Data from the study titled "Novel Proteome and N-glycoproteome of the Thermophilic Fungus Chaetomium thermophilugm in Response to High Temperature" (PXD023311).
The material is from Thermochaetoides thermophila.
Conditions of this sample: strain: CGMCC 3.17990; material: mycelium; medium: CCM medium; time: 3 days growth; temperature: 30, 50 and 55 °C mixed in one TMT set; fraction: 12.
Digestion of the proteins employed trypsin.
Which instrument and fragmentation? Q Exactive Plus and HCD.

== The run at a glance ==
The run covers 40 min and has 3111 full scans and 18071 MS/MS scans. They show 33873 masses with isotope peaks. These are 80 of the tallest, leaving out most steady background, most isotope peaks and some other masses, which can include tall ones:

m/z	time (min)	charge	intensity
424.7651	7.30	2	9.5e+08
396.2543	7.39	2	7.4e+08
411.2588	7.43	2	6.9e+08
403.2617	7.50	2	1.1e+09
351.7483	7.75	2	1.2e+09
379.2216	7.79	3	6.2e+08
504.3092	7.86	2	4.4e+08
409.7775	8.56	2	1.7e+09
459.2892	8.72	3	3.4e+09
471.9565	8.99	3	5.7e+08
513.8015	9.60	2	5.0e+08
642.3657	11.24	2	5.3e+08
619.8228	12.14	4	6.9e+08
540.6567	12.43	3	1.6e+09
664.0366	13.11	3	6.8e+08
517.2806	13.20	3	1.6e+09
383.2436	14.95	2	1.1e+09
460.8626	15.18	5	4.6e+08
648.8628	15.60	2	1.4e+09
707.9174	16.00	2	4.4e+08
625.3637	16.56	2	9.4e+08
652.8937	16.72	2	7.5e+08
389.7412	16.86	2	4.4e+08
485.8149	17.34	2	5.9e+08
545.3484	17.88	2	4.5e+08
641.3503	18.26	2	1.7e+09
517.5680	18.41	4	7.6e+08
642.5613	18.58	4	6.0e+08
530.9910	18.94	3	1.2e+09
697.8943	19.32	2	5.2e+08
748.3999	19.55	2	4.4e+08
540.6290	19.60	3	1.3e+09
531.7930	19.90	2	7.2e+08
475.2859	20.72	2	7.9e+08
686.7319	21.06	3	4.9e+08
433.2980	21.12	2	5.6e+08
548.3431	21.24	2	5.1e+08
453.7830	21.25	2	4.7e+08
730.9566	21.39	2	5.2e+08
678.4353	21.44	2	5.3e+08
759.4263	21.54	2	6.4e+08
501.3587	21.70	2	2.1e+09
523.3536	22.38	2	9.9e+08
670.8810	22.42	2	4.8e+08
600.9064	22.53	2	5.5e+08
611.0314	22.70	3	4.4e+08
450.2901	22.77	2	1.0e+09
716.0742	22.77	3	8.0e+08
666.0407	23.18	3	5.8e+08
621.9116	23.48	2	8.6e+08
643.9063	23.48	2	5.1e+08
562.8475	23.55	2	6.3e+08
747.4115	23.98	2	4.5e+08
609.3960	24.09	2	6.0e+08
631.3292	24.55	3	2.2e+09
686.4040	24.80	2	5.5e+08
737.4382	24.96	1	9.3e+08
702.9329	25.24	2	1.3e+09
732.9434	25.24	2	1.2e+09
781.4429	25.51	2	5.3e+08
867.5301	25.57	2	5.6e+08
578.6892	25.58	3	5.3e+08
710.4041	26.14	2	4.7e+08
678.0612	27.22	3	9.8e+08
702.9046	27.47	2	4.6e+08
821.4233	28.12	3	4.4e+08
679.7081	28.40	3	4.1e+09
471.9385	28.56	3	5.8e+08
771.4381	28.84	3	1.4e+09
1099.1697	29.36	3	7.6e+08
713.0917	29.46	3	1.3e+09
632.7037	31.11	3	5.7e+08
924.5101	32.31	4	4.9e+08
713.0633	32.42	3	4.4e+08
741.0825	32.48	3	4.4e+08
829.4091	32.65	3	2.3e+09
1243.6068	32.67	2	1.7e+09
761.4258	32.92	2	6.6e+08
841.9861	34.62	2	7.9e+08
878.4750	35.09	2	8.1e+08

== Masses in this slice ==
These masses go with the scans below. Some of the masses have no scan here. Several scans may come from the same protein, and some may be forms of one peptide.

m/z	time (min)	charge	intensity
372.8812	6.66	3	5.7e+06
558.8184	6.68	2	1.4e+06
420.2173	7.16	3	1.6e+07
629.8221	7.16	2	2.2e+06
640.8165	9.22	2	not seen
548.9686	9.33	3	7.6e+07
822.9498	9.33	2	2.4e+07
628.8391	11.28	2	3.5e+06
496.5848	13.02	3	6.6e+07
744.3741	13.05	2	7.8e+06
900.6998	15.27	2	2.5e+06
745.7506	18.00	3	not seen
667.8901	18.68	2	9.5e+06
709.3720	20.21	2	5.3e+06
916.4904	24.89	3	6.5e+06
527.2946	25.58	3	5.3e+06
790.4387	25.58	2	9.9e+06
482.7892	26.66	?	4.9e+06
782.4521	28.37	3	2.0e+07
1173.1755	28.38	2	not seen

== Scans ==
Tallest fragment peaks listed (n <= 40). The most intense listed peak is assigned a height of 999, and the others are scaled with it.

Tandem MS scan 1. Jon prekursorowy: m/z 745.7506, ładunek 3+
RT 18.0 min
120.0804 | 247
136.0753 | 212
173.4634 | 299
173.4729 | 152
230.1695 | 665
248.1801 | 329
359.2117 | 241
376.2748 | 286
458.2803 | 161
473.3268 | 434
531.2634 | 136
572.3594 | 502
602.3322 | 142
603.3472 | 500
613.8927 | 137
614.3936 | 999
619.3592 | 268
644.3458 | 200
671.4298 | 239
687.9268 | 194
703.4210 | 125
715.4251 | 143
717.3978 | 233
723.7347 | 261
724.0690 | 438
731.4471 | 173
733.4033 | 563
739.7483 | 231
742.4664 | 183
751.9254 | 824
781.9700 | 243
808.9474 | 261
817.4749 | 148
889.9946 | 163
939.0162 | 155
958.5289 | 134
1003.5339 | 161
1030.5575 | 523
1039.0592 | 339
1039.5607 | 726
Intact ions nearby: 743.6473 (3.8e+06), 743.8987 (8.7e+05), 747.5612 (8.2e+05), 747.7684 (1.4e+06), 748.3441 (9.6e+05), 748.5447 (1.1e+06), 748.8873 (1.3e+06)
Interpretation: (tmt)-EVSGISLDK(tmt)N(deam)NNEK(tmt), probability 98%
Source protein: non-specific serine/threonine protein kinase (CTHT_0004130, G0RZT6, Chaetomium thermophilum)
What each peak is: 751.9254 [b10++] | 230.1695 [cleaved tag] | 733.4033 [y4] | 1030.5575 [b8] | 603.3472 [y6++] | 376.2748 [y1] | 619.3592 [y3] | 808.9474 [b11++] | 359.2117 [b1] | 717.3978 [y8++] | 739.7483 [p-H2O+++] | 458.2803 [b2] | 939.0162 [y13++] | 602.3322 [b4]

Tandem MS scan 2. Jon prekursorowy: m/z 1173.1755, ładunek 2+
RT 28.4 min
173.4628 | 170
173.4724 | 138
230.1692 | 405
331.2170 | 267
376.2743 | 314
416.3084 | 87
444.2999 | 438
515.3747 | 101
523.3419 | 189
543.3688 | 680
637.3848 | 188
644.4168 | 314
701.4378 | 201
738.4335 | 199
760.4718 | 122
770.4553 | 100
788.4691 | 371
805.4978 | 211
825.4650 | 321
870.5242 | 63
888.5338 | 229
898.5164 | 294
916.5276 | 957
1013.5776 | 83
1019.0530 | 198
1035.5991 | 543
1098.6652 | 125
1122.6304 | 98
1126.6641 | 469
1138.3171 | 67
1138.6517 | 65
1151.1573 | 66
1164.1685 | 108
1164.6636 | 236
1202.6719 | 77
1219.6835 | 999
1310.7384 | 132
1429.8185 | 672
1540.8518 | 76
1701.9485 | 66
Interpretation: (tmt)-TLVTGSQPLPSPLSTNFK(tmt), probability 99%
Source protein: non-specific serine/threonine protein kinase (CTHT_0004130, G0RZT6, Chaetomium thermophilum)
What each peak is: 1219.6835 [y9] | 916.5276 [b7] | 543.3688 [b3] | 1429.8185 [y11] | 1035.5991 [y7] | 1126.6641 [b9] | 444.2999 [b2] | 230.1692 [cleaved tag] | 788.4691 [b6] | 825.4650 [y5] | 376.2743 [y1] | 644.4168 [b4] | 898.5164 [b7-H2O] | 331.2170 [b1] | 1164.6636 [p-NH3++] | 888.5338 [a7] | 701.4378 [b5] | 738.4335 [y4] | 523.3419 [y2] | 637.3848 [y3] | 1310.7384 [b11] | 1098.6652 [a9] | 760.4718 [a6] | 1164.1685 [p-H2O++] | 515.3747 [a3] | 770.4553 [b6-H2O] | 1122.6304 [y8] | 416.3084 [a2] | 1013.5776 [b8] | 1540.8518 [y12-NH3]

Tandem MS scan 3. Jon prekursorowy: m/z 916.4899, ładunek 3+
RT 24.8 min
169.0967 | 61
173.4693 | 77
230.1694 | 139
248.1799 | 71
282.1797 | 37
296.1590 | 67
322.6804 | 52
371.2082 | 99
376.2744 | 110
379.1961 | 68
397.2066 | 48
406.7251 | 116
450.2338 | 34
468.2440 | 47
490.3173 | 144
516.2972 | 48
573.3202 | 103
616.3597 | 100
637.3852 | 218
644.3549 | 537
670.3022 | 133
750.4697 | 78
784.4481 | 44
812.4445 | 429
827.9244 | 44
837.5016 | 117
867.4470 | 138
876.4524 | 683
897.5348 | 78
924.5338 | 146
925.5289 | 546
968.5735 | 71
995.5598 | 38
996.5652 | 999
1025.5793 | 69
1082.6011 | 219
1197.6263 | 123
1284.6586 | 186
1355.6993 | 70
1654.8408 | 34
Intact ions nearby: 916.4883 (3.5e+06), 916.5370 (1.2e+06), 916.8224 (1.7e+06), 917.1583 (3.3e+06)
Interpretation: (tmt)-ASQGAPALAPPTTASN(deam)GTSSLFNK(tmt), probability 99%
Source protein: non-specific serine/threonine protein kinase (CTHT_0004130, G0RZT6, Chaetomium thermophilum)
What each peak is: 996.5652 [b9] | 876.4524 [y15++] | 925.5289 [b8] | 644.3549 [b5] | 812.4445 [b7] | 1082.6011 [y8] | 637.3852 [y3] | 1284.6586 [y10] | 924.5338 [y6] | 490.3173 [y2] | 230.1694 [cleaved tag] | 867.4470 [y15-H2O++] | 1197.6263 [y9] | 837.5016 [y5] | 376.2744 [y1] | 573.3202 [b4] | 616.3597 [a5] | 750.4697 [y4] | 897.5348 [a8] | 968.5735 [a9] | 1355.6993 [y11] | 1025.5793 [y7] | 296.1590 [PPT internal] | 169.0967 [AP internal] | 516.2972 [b3] | 397.2066 [PPTT internal] | 468.2440 [PPTTA internal] | 784.4481 [a7] | 827.9244 [y14++] | 282.1797 [PAL internal] | 1654.8408 [y14]

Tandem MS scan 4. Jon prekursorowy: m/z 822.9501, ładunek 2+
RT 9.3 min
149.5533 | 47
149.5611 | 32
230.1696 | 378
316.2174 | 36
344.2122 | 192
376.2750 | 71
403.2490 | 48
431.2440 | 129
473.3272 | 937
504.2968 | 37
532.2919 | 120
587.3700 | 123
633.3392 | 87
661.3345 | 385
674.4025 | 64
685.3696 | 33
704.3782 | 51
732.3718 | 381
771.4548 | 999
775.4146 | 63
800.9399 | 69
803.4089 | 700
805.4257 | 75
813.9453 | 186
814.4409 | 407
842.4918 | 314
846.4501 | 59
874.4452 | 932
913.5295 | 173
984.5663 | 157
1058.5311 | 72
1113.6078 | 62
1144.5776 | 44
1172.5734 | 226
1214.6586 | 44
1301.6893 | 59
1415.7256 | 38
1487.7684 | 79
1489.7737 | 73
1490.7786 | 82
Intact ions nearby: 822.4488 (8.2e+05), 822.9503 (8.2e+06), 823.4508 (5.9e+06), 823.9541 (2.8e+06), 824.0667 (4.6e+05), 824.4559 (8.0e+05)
Interpretation: (tmt)-NSTEAAAPSNPK(tmt), probability 99%
Source protein: Uncharacterized protein (CTHT_0069760, G0SHE7, Chaetomium thermophilum)
What each peak is: 771.4548 [y5] | 473.3272 [y2] | 874.4452 [b7] | 803.4089 [b6] | 814.4409 [p-NH3++] | 661.3345 [b4] | 732.3718 [b5] | 230.1696 [cleaved tag] | 842.4918 [y6] | 1172.5734 [b10] | 344.2122 [b1] | 813.9453 [p-H2O++] | 913.5295 [y7] | 984.5663 [y8] | 431.2440 [b2] | 587.3700 [y3] | 532.2919 [b3] | 633.3392 [a4] | 1058.5311 [b9] | 376.2750 [y1] | 674.4025 [y4] | 775.4146 [a6] | 1113.6078 [y9] | 1301.6893 [y11] | 846.4501 [a7] | 704.3782 [a5] | 403.2490 [a2] | 1144.5776 [a10] | 1214.6586 [y10] | 504.2968 [a3] | 316.2174 [a1]

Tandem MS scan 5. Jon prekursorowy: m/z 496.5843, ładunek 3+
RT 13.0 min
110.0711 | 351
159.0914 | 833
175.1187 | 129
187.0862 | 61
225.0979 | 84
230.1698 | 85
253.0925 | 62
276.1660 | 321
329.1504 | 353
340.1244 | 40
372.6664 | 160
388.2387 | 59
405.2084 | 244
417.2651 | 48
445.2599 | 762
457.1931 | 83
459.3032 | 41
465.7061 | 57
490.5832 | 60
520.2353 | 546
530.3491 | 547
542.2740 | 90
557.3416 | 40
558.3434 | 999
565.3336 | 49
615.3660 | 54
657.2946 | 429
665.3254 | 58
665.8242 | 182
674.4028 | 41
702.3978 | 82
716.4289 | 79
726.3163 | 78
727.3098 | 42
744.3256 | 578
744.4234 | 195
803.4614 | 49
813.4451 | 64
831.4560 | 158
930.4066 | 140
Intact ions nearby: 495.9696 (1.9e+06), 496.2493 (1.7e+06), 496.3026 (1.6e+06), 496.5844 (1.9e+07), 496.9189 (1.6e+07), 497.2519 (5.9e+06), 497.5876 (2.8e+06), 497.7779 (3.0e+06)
Interpretation: (tmt)-GTGIWSHDETR, probability 99%
Source protein: Initiation factor 2 beta-like protein (CTHT_0051270, G0SDC3, Chaetomium thermophilum)
What each peak is: 558.3434 [b4] | 159.0914 [imm W] | 445.2599 [b3] | 744.3256 [y6] | 530.3491 [a4] | 520.2353 [y4] | 657.2946 [y5] | 329.1504 [y5++] | 110.0711 [imm H] | 276.1660 [y2] | 405.2084 [y3] | 744.4234 [b5] | 372.6664 [y6++] | 831.4560 [b6] | 930.4066 [y7] | 175.1187 [y1] | 542.2740 [b8++] | 230.1698 [cleaved tag] | 225.0979 [SH internal] | 457.1931 [y7-NH3++] | 716.4289 [a5] | 726.3163 [y6-H2O] | 813.4451 [b6-H2O] | 253.0925 [HD internal] | 490.5832 [p-H2O+++] | 388.2387 [b2] | 465.7061 [y7++] | 803.4614 [a6] | 417.2651 [a3] | 340.1244 [SHD internal]

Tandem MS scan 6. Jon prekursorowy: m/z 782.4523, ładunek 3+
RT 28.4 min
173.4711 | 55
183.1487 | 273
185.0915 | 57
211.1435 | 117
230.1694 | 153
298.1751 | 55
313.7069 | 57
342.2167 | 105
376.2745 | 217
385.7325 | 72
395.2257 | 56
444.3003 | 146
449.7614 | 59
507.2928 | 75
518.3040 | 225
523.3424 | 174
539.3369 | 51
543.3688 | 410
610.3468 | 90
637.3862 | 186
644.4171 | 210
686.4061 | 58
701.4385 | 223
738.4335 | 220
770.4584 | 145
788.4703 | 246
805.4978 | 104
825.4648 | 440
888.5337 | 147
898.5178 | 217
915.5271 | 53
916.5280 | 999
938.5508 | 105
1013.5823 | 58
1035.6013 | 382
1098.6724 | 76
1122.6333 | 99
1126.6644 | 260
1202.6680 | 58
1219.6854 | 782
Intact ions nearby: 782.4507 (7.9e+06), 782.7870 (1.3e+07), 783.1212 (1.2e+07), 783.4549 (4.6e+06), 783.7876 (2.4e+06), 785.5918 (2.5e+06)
The same neutral mass as scan 2, in a different charge state and at about the same time. The peaks in common include scan 2's y1, y2, y3, y4, y5, y7, y8 and y9.
Interpretation: (tmt)-TLVTGSQPLPSPLSTNFK(tmt), probability 99%
Source protein: non-specific serine/threonine protein kinase (CTHT_0004130, G0RZT6, Chaetomium thermophilum)
What each peak is: 916.5280 [b7] | 1219.6854 [y9] | 825.4648 [y5] | 543.3688 [b3] | 1035.6013 [y7] | 183.1487 [PL-CO internal] | 1126.6644 [b9] | 788.4703 [b6] | 518.3040 [y7++] | 701.4385 [b5] | 738.4335 [y4] | 898.5178 [b7-H2O] | 376.2745 [y1] | 644.4171 [b4] | 637.3862 [y3] | 523.3424 [y2] | 230.1694 [cleaved tag] | 888.5337 [a7] | 444.3003 [b2] | 770.4584 [b6-H2O] | 211.1435 [PL internal] | 938.5508 [y6] | 1122.6333 [y8] | 610.3468 [y9++] | 1098.6724 [a9] | 1013.5823 [b8] | 1202.6680 [y9-NH3] | 185.0915 [PS internal] | 395.2257 [PLPS internal] | 298.1751 [LPS internal]

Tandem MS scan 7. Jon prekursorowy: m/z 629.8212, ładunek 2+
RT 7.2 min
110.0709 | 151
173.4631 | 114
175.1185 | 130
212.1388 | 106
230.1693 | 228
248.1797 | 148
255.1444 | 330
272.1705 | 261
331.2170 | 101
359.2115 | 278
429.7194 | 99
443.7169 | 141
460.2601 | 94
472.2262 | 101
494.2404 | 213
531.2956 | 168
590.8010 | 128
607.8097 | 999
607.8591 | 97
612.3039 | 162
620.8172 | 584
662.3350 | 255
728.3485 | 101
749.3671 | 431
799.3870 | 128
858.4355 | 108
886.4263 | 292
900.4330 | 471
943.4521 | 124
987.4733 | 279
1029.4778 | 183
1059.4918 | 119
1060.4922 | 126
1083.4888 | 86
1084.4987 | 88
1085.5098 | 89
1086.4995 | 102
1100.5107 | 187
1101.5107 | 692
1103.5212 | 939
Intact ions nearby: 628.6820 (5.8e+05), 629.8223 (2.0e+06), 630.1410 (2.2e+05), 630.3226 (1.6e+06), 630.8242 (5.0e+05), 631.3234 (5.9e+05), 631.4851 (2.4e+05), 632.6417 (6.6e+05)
Interpretation: (tmt)-ETAMSHTPR, probability 99%
Source protein: Initiation factor 2 beta-like protein (CTHT_0051270, G0SDC3, Chaetomium thermophilum)
What each peak is: 620.8172 [p-H2O++] | 900.4330 [y8] | 749.3671 [b5] | 255.1444 [y2-NH3] | 886.4263 [b6] | 987.4733 [b7] | 359.2115 [b1] | 272.1705 [y2] | 662.3350 [b4] | 230.1693 [cleaved tag] | 494.2404 [b7++] | 531.2956 [b3] | 110.0709 [imm H] | 443.7169 [b6++] | 175.1185 [y1] | 799.3870 [y7] | 858.4355 [a6] | 728.3485 [y6] | 331.2170 [a1] | 460.2601 [b2]

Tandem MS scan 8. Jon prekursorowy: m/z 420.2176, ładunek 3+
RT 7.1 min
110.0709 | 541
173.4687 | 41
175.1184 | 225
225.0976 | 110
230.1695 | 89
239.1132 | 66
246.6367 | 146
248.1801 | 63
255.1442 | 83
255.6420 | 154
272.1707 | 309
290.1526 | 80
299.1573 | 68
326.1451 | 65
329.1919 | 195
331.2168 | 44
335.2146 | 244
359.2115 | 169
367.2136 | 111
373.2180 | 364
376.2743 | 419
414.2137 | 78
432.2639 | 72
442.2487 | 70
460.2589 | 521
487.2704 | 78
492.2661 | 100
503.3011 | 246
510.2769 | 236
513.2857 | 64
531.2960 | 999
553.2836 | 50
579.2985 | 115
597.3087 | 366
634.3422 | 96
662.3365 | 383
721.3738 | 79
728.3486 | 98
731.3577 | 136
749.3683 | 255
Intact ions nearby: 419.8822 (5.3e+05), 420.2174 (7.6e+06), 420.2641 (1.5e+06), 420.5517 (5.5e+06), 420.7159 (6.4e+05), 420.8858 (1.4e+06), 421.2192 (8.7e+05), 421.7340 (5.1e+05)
Same neutral mass as scan 7, at another charge and at about the same time. The peaks in common include scan 7's b1, b2, b3, b4, b5, y1, y2 and y6.
Interpretation: (tmt)-ETAMSHTPR, probability 99%
Source protein: Initiation factor 2 beta-like protein (CTHT_0051270, G0SDC3, Chaetomium thermophilum)
What each peak is: 531.2960 [b3] | 110.0709 [imm H] | 460.2589 [b2] | 662.3365 [b4] | 597.3087 [y5] | 373.2180 [y3] | 272.1707 [y2] | 749.3683 [b5] | 503.3011 [a3] | 510.2769 [y4] | 175.1184 [y1] | 359.2115 [b1] | 255.6420 [y4++] | 246.6367 [y4-H2O++] | 731.3577 [b5-H2O] | 579.2985 [y5-H2O] | 225.0976 [SH internal] | 492.2661 [y4-H2O] | 728.3486 [y6] | 634.3422 [a4] | 230.1695 [cleaved tag] | 255.1442 [y2-NH3] | 290.1526 [y5-H2O++] | 721.3738 [a5] | 414.2137 [p-H2O+++] | 432.2639 [a2] | 442.2487 [b2-H2O] | 299.1573 [y5++] | 239.1132 [HT internal] | 326.1451 [SHT internal] | 513.2857 [b3-H2O] | 331.2168 [a1]

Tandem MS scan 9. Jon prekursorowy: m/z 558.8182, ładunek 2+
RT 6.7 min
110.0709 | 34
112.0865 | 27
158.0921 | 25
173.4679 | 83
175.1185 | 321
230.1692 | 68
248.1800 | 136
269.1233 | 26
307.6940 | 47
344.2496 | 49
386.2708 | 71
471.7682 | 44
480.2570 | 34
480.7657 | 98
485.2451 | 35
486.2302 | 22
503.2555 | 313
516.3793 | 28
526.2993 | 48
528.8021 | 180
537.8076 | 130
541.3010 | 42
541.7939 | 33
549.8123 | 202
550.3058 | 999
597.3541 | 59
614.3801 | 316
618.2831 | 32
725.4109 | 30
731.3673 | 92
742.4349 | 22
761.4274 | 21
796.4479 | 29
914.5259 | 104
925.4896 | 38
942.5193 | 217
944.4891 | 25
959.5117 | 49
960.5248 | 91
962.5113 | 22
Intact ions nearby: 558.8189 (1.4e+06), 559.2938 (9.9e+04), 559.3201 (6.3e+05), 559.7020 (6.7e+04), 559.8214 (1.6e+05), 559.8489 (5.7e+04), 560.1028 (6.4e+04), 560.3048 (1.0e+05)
Interpretation: (tmt)-RIDQAER, probability 99%
Source protein: NADPH:adrenodoxin oxidoreductase, mitochondrial (CTHT_0034180, G0S649, Chaetomium thermophilum)
What each peak is: 550.3058 [p-NH3++] | 175.1185 [y1] | 614.3801 [b3] | 503.2555 [y4] | 942.5193 [b6] | 549.8123 [p-H2O++] | 914.5259 [a6] | 731.3673 [y6] | 386.2708 [b1] | 230.1692 [cleaved tag] | 597.3541 [b3-NH3] | 471.7682 [b6++] | 925.4896 [b6-NH3] | 485.2451 [y4-H2O] | 618.2831 [y5] | 725.4109 [b4-NH3] | 796.4479 [b5-NH3] | 112.0865 [imm R-NH3] | 158.0921 [y1-NH3] | 486.2302 [y4-NH3] | 742.4349 [b4]

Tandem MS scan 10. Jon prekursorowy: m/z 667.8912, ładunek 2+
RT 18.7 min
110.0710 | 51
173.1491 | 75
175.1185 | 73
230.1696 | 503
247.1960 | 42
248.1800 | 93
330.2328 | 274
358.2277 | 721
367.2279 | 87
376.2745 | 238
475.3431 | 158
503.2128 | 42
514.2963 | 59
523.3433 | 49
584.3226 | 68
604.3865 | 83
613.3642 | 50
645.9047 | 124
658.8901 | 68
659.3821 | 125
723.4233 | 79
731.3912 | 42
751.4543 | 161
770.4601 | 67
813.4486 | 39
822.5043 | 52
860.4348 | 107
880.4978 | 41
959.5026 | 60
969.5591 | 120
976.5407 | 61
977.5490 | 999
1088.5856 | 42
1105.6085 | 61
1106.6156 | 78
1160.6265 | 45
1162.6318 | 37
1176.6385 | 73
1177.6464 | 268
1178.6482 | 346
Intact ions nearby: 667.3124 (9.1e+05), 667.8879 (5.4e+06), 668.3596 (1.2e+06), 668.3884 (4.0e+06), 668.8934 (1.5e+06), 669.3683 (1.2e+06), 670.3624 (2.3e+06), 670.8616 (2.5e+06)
Interpretation: (tmt)-QPEFEVK(tmt), probability 99%
Source protein: Putative vacuolar protein sorting-associated protein (CTHT_0068290, G0SH11, Chaetomium thermophilum)
What each peak is: 977.5490 [y6] | 358.2277 [b1] | 230.1696 [cleaved tag] | 330.2328 [a1] | 376.2745 [y1] | 751.4543 [y4] | 475.3431 [y2] | 860.4348 [b5] | 367.2279 [y4-H2O++] | 604.3865 [y3] | 584.3226 [b3] | 959.5026 [b6] | 503.2128 [PEFE internal] | 731.3912 [b4] | 880.4978 [y5]

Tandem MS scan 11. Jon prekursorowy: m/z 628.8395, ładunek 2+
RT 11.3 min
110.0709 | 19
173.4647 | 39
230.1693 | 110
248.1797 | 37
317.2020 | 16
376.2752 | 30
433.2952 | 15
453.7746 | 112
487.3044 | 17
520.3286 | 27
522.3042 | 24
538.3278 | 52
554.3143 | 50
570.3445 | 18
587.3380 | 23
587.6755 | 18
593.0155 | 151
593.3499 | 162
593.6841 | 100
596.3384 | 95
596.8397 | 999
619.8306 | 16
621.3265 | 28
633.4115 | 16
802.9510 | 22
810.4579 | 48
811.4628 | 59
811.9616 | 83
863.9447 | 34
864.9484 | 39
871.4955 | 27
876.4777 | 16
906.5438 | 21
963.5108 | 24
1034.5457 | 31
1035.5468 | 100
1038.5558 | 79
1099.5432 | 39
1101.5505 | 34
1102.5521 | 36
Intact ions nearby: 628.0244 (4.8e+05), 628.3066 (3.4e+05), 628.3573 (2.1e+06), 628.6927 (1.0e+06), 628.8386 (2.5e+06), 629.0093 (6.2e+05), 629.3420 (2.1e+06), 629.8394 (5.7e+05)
Interpretation: (tmt)-SM(ox)C(cam)LSGK(tmt), probability 85%
Source protein: non-specific serine/threonine protein kinase (CTHT_0004130, G0RZT6, Chaetomium thermophilum)
What each peak is: 596.8397 [p-CH4SO++] | 230.1693 [cleaved tag] | 376.2752 [y1] | 520.3286 [y3] | 876.4777 [y6-CH4SO] | 633.4115 [y4] | 619.8306 [p-H2O++] | 317.2020 [b1] | 433.2952 [y2]

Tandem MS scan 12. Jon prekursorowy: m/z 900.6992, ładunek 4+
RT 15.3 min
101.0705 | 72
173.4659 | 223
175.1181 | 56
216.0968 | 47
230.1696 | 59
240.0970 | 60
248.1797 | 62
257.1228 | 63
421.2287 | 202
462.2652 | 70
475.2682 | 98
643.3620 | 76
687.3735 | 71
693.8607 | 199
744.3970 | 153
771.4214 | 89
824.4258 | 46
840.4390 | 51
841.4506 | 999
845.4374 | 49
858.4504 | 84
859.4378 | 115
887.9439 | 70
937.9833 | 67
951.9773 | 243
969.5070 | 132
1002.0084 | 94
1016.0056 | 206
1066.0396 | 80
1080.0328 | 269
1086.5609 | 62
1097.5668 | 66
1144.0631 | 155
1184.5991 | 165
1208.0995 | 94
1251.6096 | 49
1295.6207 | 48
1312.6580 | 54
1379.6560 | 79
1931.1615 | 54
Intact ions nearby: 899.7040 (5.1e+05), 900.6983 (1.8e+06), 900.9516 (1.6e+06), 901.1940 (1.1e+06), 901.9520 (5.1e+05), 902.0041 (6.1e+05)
Interpretation: (tmt)-TGSPAQSIDSGRPSFGQQQQQSQQPGPQSSLR as its M+1 isotope, probability 99%
Source protein: Putative exocyst complex component sec3 protein (CTHT_0043330, G0S8T7, Chaetomium thermophilum)
What each peak is: 841.4506 [y8] | 1080.0328 [b19++] | 951.9773 [b17++] | 1016.0056 [b18++] | 421.2287 [y8++] | 693.8607 [b12++] | 1184.5991 [y11] | 1144.0631 [b20++] | 744.3970 [y7] | 969.5070 [y9] | 859.4378 [b15++] | 475.2682 [b3] | 1208.0995 [b21++] | 771.4214 [b6] | 858.4504 [b7] | 1379.6560 [b24++] | 643.3620 [b5] | 101.0705 [imm Q] | 687.3735 [y6] | 462.2652 [y4] | 887.9439 [b16++] | 1097.5668 [y10] | 257.1228 [QQ internal] | 1086.5609 [b9] | 230.1696 [cleaved tag] | 175.1181 [y1] | 1312.6580 [y12] | 840.4390 [b7-H2O] | 1251.6096 [b22++] | 1295.6207 [y12-NH3] | 216.0968 [QS internal] | 824.4258 [y8-NH3]

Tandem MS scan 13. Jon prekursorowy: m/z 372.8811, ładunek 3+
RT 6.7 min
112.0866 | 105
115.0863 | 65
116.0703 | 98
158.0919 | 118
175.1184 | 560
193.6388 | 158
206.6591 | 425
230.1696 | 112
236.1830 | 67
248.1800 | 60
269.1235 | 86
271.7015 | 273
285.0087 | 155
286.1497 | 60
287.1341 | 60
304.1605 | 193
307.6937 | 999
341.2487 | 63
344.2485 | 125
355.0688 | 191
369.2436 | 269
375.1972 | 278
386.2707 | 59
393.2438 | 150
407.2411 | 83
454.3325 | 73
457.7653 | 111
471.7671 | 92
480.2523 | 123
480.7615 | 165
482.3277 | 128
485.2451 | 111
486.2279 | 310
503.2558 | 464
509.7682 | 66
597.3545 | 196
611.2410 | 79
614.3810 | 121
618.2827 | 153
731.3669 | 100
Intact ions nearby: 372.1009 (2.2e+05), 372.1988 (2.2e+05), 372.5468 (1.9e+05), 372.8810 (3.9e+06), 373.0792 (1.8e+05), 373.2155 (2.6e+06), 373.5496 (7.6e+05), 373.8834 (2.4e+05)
Same neutral mass as scan 9, at another charge and at about the same time. Recurring here: scan 9's b1, b3, b6++, y1, y4, y5 and y6.
Interpretation: (tmt)-RIDQAER, probability 99%
Source protein: NADPH:adrenodoxin oxidoreductase, mitochondrial (CTHT_0034180, G0S649, Chaetomium thermophilum)
What each peak is: 307.6937 [b3++] | 175.1184 [y1] | 503.2558 [y4] | 486.2279 [y4-NH3] | 375.1972 [y3] | 597.3545 [b3-NH3] | 304.1605 [y2] | 193.6388 [b1++] | 618.2827 [y5] | 482.3277 [b2-NH3] | 614.3810 [b3] | 158.0919 [y1-NH3] | 230.1696 [cleaved tag] | 485.2451 [y4-H2O] | 112.0866 [imm R-NH3] | 731.3669 [y6] | 471.7671 [b6++] | 407.2411 [b5++] | 286.1497 [y2-H2O] | 287.1341 [y2-NH3] | 386.2707 [b1]

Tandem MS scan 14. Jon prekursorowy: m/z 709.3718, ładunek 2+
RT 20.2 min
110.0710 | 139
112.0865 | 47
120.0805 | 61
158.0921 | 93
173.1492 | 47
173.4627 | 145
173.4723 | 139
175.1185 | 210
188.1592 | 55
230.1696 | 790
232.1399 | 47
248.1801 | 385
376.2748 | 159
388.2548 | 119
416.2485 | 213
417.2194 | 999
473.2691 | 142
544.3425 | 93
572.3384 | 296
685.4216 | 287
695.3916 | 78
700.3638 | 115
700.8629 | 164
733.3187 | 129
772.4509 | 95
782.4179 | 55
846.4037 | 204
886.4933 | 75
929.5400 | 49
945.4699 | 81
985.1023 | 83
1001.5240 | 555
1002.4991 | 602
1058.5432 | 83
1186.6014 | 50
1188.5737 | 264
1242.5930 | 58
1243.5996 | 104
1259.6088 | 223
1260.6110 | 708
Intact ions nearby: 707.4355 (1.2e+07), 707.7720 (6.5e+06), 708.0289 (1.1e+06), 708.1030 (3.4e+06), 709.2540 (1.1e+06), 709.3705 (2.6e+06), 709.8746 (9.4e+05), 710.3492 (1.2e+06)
Interpretation: (tmt)-WGVISNDGQGR, probability 99%
Source protein: NADPH:adrenodoxin oxidoreductase, mitochondrial (CTHT_0034180, G0S649, Chaetomium thermophilum)
What each peak is: 417.2194 [y4] | 230.1696 [cleaved tag] | 1002.4991 [y10] | 1001.5240 [b7] | 572.3384 [b3] | 685.4216 [b4] | 416.2485 [b1] | 175.1185 [y1] | 846.4037 [y8] | 700.8629 [p-NH3++] | 473.2691 [b2] | 733.3187 [y7] | 388.2548 [a1] | 700.3638 [p-H2O++] | 772.4509 [b5] | 544.3425 [a3] | 158.0921 [y1-NH3] | 1058.5432 [b8] | 945.4699 [y9] | 886.4933 [b6] | 1186.6014 [b9] | 112.0865 [imm R-NH3] | 232.1399 [y2]

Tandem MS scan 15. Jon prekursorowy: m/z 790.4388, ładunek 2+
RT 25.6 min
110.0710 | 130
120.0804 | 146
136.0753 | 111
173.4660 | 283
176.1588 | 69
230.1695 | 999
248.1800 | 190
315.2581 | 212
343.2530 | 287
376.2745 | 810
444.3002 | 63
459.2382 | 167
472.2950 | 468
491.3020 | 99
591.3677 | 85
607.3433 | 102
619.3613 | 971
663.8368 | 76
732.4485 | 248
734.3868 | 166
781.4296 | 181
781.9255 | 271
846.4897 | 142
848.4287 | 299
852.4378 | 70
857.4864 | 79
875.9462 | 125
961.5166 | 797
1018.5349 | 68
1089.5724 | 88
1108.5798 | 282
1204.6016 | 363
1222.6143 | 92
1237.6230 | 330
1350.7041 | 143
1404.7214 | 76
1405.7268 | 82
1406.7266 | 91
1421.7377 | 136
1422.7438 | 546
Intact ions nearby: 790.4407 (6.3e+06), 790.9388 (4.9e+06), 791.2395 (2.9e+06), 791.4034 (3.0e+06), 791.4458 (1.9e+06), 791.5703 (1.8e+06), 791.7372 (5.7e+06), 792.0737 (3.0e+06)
Interpretation: (tmt)-IEFLNDGADK(tmt), probability 99%
Source protein: NADPH:adrenodoxin oxidoreductase, mitochondrial (CTHT_0034180, G0S649, Chaetomium thermophilum)
What each peak is: 230.1695 [cleaved tag] | 619.3613 [b3] | 376.2745 [y1] | 961.5166 [b6] | 472.2950 [b2] | 1204.6016 [b9] | 1237.6230 [y9] | 848.4287 [y6] | 343.2530 [b1] | 1108.5798 [y8] | 781.9255 [p-NH3++] | 732.4485 [b4] | 315.2581 [a1] | 781.4296 [p-H2O++] | 734.3868 [y5] | 120.0804 [imm F] | 846.4897 [b5] | 491.3020 [y2] | 1089.5724 [b8] | 591.3677 [a3] | 1018.5349 [b7] | 444.3002 [a2]

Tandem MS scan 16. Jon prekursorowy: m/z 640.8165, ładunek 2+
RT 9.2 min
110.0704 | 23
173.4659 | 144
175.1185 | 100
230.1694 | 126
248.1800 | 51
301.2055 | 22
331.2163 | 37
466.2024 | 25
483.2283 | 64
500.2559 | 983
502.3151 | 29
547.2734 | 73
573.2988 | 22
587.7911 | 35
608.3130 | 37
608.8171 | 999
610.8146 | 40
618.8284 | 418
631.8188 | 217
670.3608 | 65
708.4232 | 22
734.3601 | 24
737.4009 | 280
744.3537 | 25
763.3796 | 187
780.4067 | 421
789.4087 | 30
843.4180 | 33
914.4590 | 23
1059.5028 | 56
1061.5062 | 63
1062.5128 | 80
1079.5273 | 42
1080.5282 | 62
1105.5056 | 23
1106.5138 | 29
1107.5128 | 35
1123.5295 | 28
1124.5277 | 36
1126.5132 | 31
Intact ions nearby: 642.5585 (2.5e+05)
Interpretation: (tmt)-AMDNM(ox)VAQR, probability 90%
Source protein: Putative vacuolar protein sorting-associated protein (CTHT_0068290, G0SH11, Chaetomium thermophilum)
What each peak is: 608.8171 [p-CH4SO++] | 230.1694 [cleaved tag] | 175.1185 [y1] | 547.2734 [b3] | 670.3608 [y6-CH4SO] | 1107.5128 [b8 iso1] | 843.4180 [b6-CH4SO] | 1106.5138 [b8] | 744.3537 [b5-CH4SO] | 734.3601 [y6] | 914.4590 [b7-CH4SO] | 301.2055 [b1]

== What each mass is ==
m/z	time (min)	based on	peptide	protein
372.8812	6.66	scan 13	(tmt)-RIDQAER	NADPH:adrenodoxin oxidoreductase, mitochondrial (G0S649)
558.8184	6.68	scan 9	(tmt)-RIDQAER	NADPH:adrenodoxin oxidoreductase, mitochondrial (G0S649)
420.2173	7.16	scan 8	(tmt)-ETAMSHTPR	Initiation factor 2 beta-like protein (G0SDC3)
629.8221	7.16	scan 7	(tmt)-ETAMSHTPR	Initiation factor 2 beta-like protein (G0SDC3)
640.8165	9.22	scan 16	(tmt)-AMDNM(ox)VAQR	Putative vacuolar protein sorting-associated protein (G0SH11)
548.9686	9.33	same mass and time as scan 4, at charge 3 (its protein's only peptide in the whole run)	(tmt)-NSTEAAAPSNPK(tmt)	Uncharacterized protein (G0SHE7) (rests on one peptide)
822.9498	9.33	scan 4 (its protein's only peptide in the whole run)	(tmt)-NSTEAAAPSNPK(tmt)	Uncharacterized protein (G0SHE7) (rests on one peptide)
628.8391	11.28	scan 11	(tmt)-SM(ox)C(cam)LSGK(tmt)	non-specific serine/threonine protein kinase (G0RZT6)
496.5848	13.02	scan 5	(tmt)-GTGIWSHDETR	Initiation factor 2 beta-like protein (G0SDC3)
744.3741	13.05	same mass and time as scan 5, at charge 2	(tmt)-GTGIWSHDETR	Initiation factor 2 beta-like protein (G0SDC3)
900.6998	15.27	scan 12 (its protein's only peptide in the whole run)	(tmt)-TGSPAQSIDSGRPSFGQQQQQSQQPGPQSSLR as its M+1 isotope	Putative exocyst complex component sec3 protein (G0S8T7) (rests on one peptide)
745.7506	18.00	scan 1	(tmt)-EVSGISLDK(tmt)N(deam)NNEK(tmt)	non-specific serine/threonine protein kinase (G0RZT6)
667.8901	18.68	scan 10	(tmt)-QPEFEVK(tmt)	Putative vacuolar protein sorting-associated protein (G0SH11)
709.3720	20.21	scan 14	(tmt)-WGVISNDGQGR	NADPH:adrenodoxin oxidoreductase, mitochondrial (G0S649)
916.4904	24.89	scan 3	(tmt)-ASQGAPALAPPTTASN(deam)GTSSLFNK(tmt)	non-specific serine/threonine protein kinase (G0RZT6)
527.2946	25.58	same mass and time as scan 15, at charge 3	(tmt)-IEFLNDGADK(tmt)	NADPH:adrenodoxin oxidoreductase, mitochondrial (G0S649)
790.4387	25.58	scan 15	(tmt)-IEFLNDGADK(tmt)	NADPH:adrenodoxin oxidoreductase, mitochondrial (G0S649)
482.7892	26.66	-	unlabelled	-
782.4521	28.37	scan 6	(tmt)-TLVTGSQPLPSPLSTNFK(tmt)	non-specific serine/threonine protein kinase (G0RZT6)
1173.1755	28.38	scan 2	(tmt)-TLVTGSQPLPSPLSTNFK(tmt)	non-specific serine/threonine protein kinase (G0RZT6)

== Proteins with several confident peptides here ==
- Scans 1, 2, 3, 6 and 11: 4 peptides of non-specific serine/threonine protein kinase (CTHT_0004130, G0RZT6, Chaetomium thermophilum). These scans cover residues 15-38, 282-299, 343-356 and 456-462 of its 563 residues.
- Scans 5, 7 and 8: 2 peptides of Initiation factor 2 beta-like protein (CTHT_0051270, G0SDC3, Chaetomium thermophilum). These scans cover residues 44-52 and 174-184 of its 343 residues.
- Scans 9, 13, 14 and 15: 3 peptides of NADPH:adrenodoxin oxidoreductase, mitochondrial (CTHT_0034180, G0S649, Chaetomium thermophilum). These scans cover residues 349-359, 416-425 and 452-458 of its 482 residues.
- Scans 10 and 16: 2 peptides of Putative vacuolar protein sorting-associated protein (CTHT_0068290, G0SH11, Chaetomium thermophilum). These scans cover residues 220-226 and 360-368 of its 589 residues.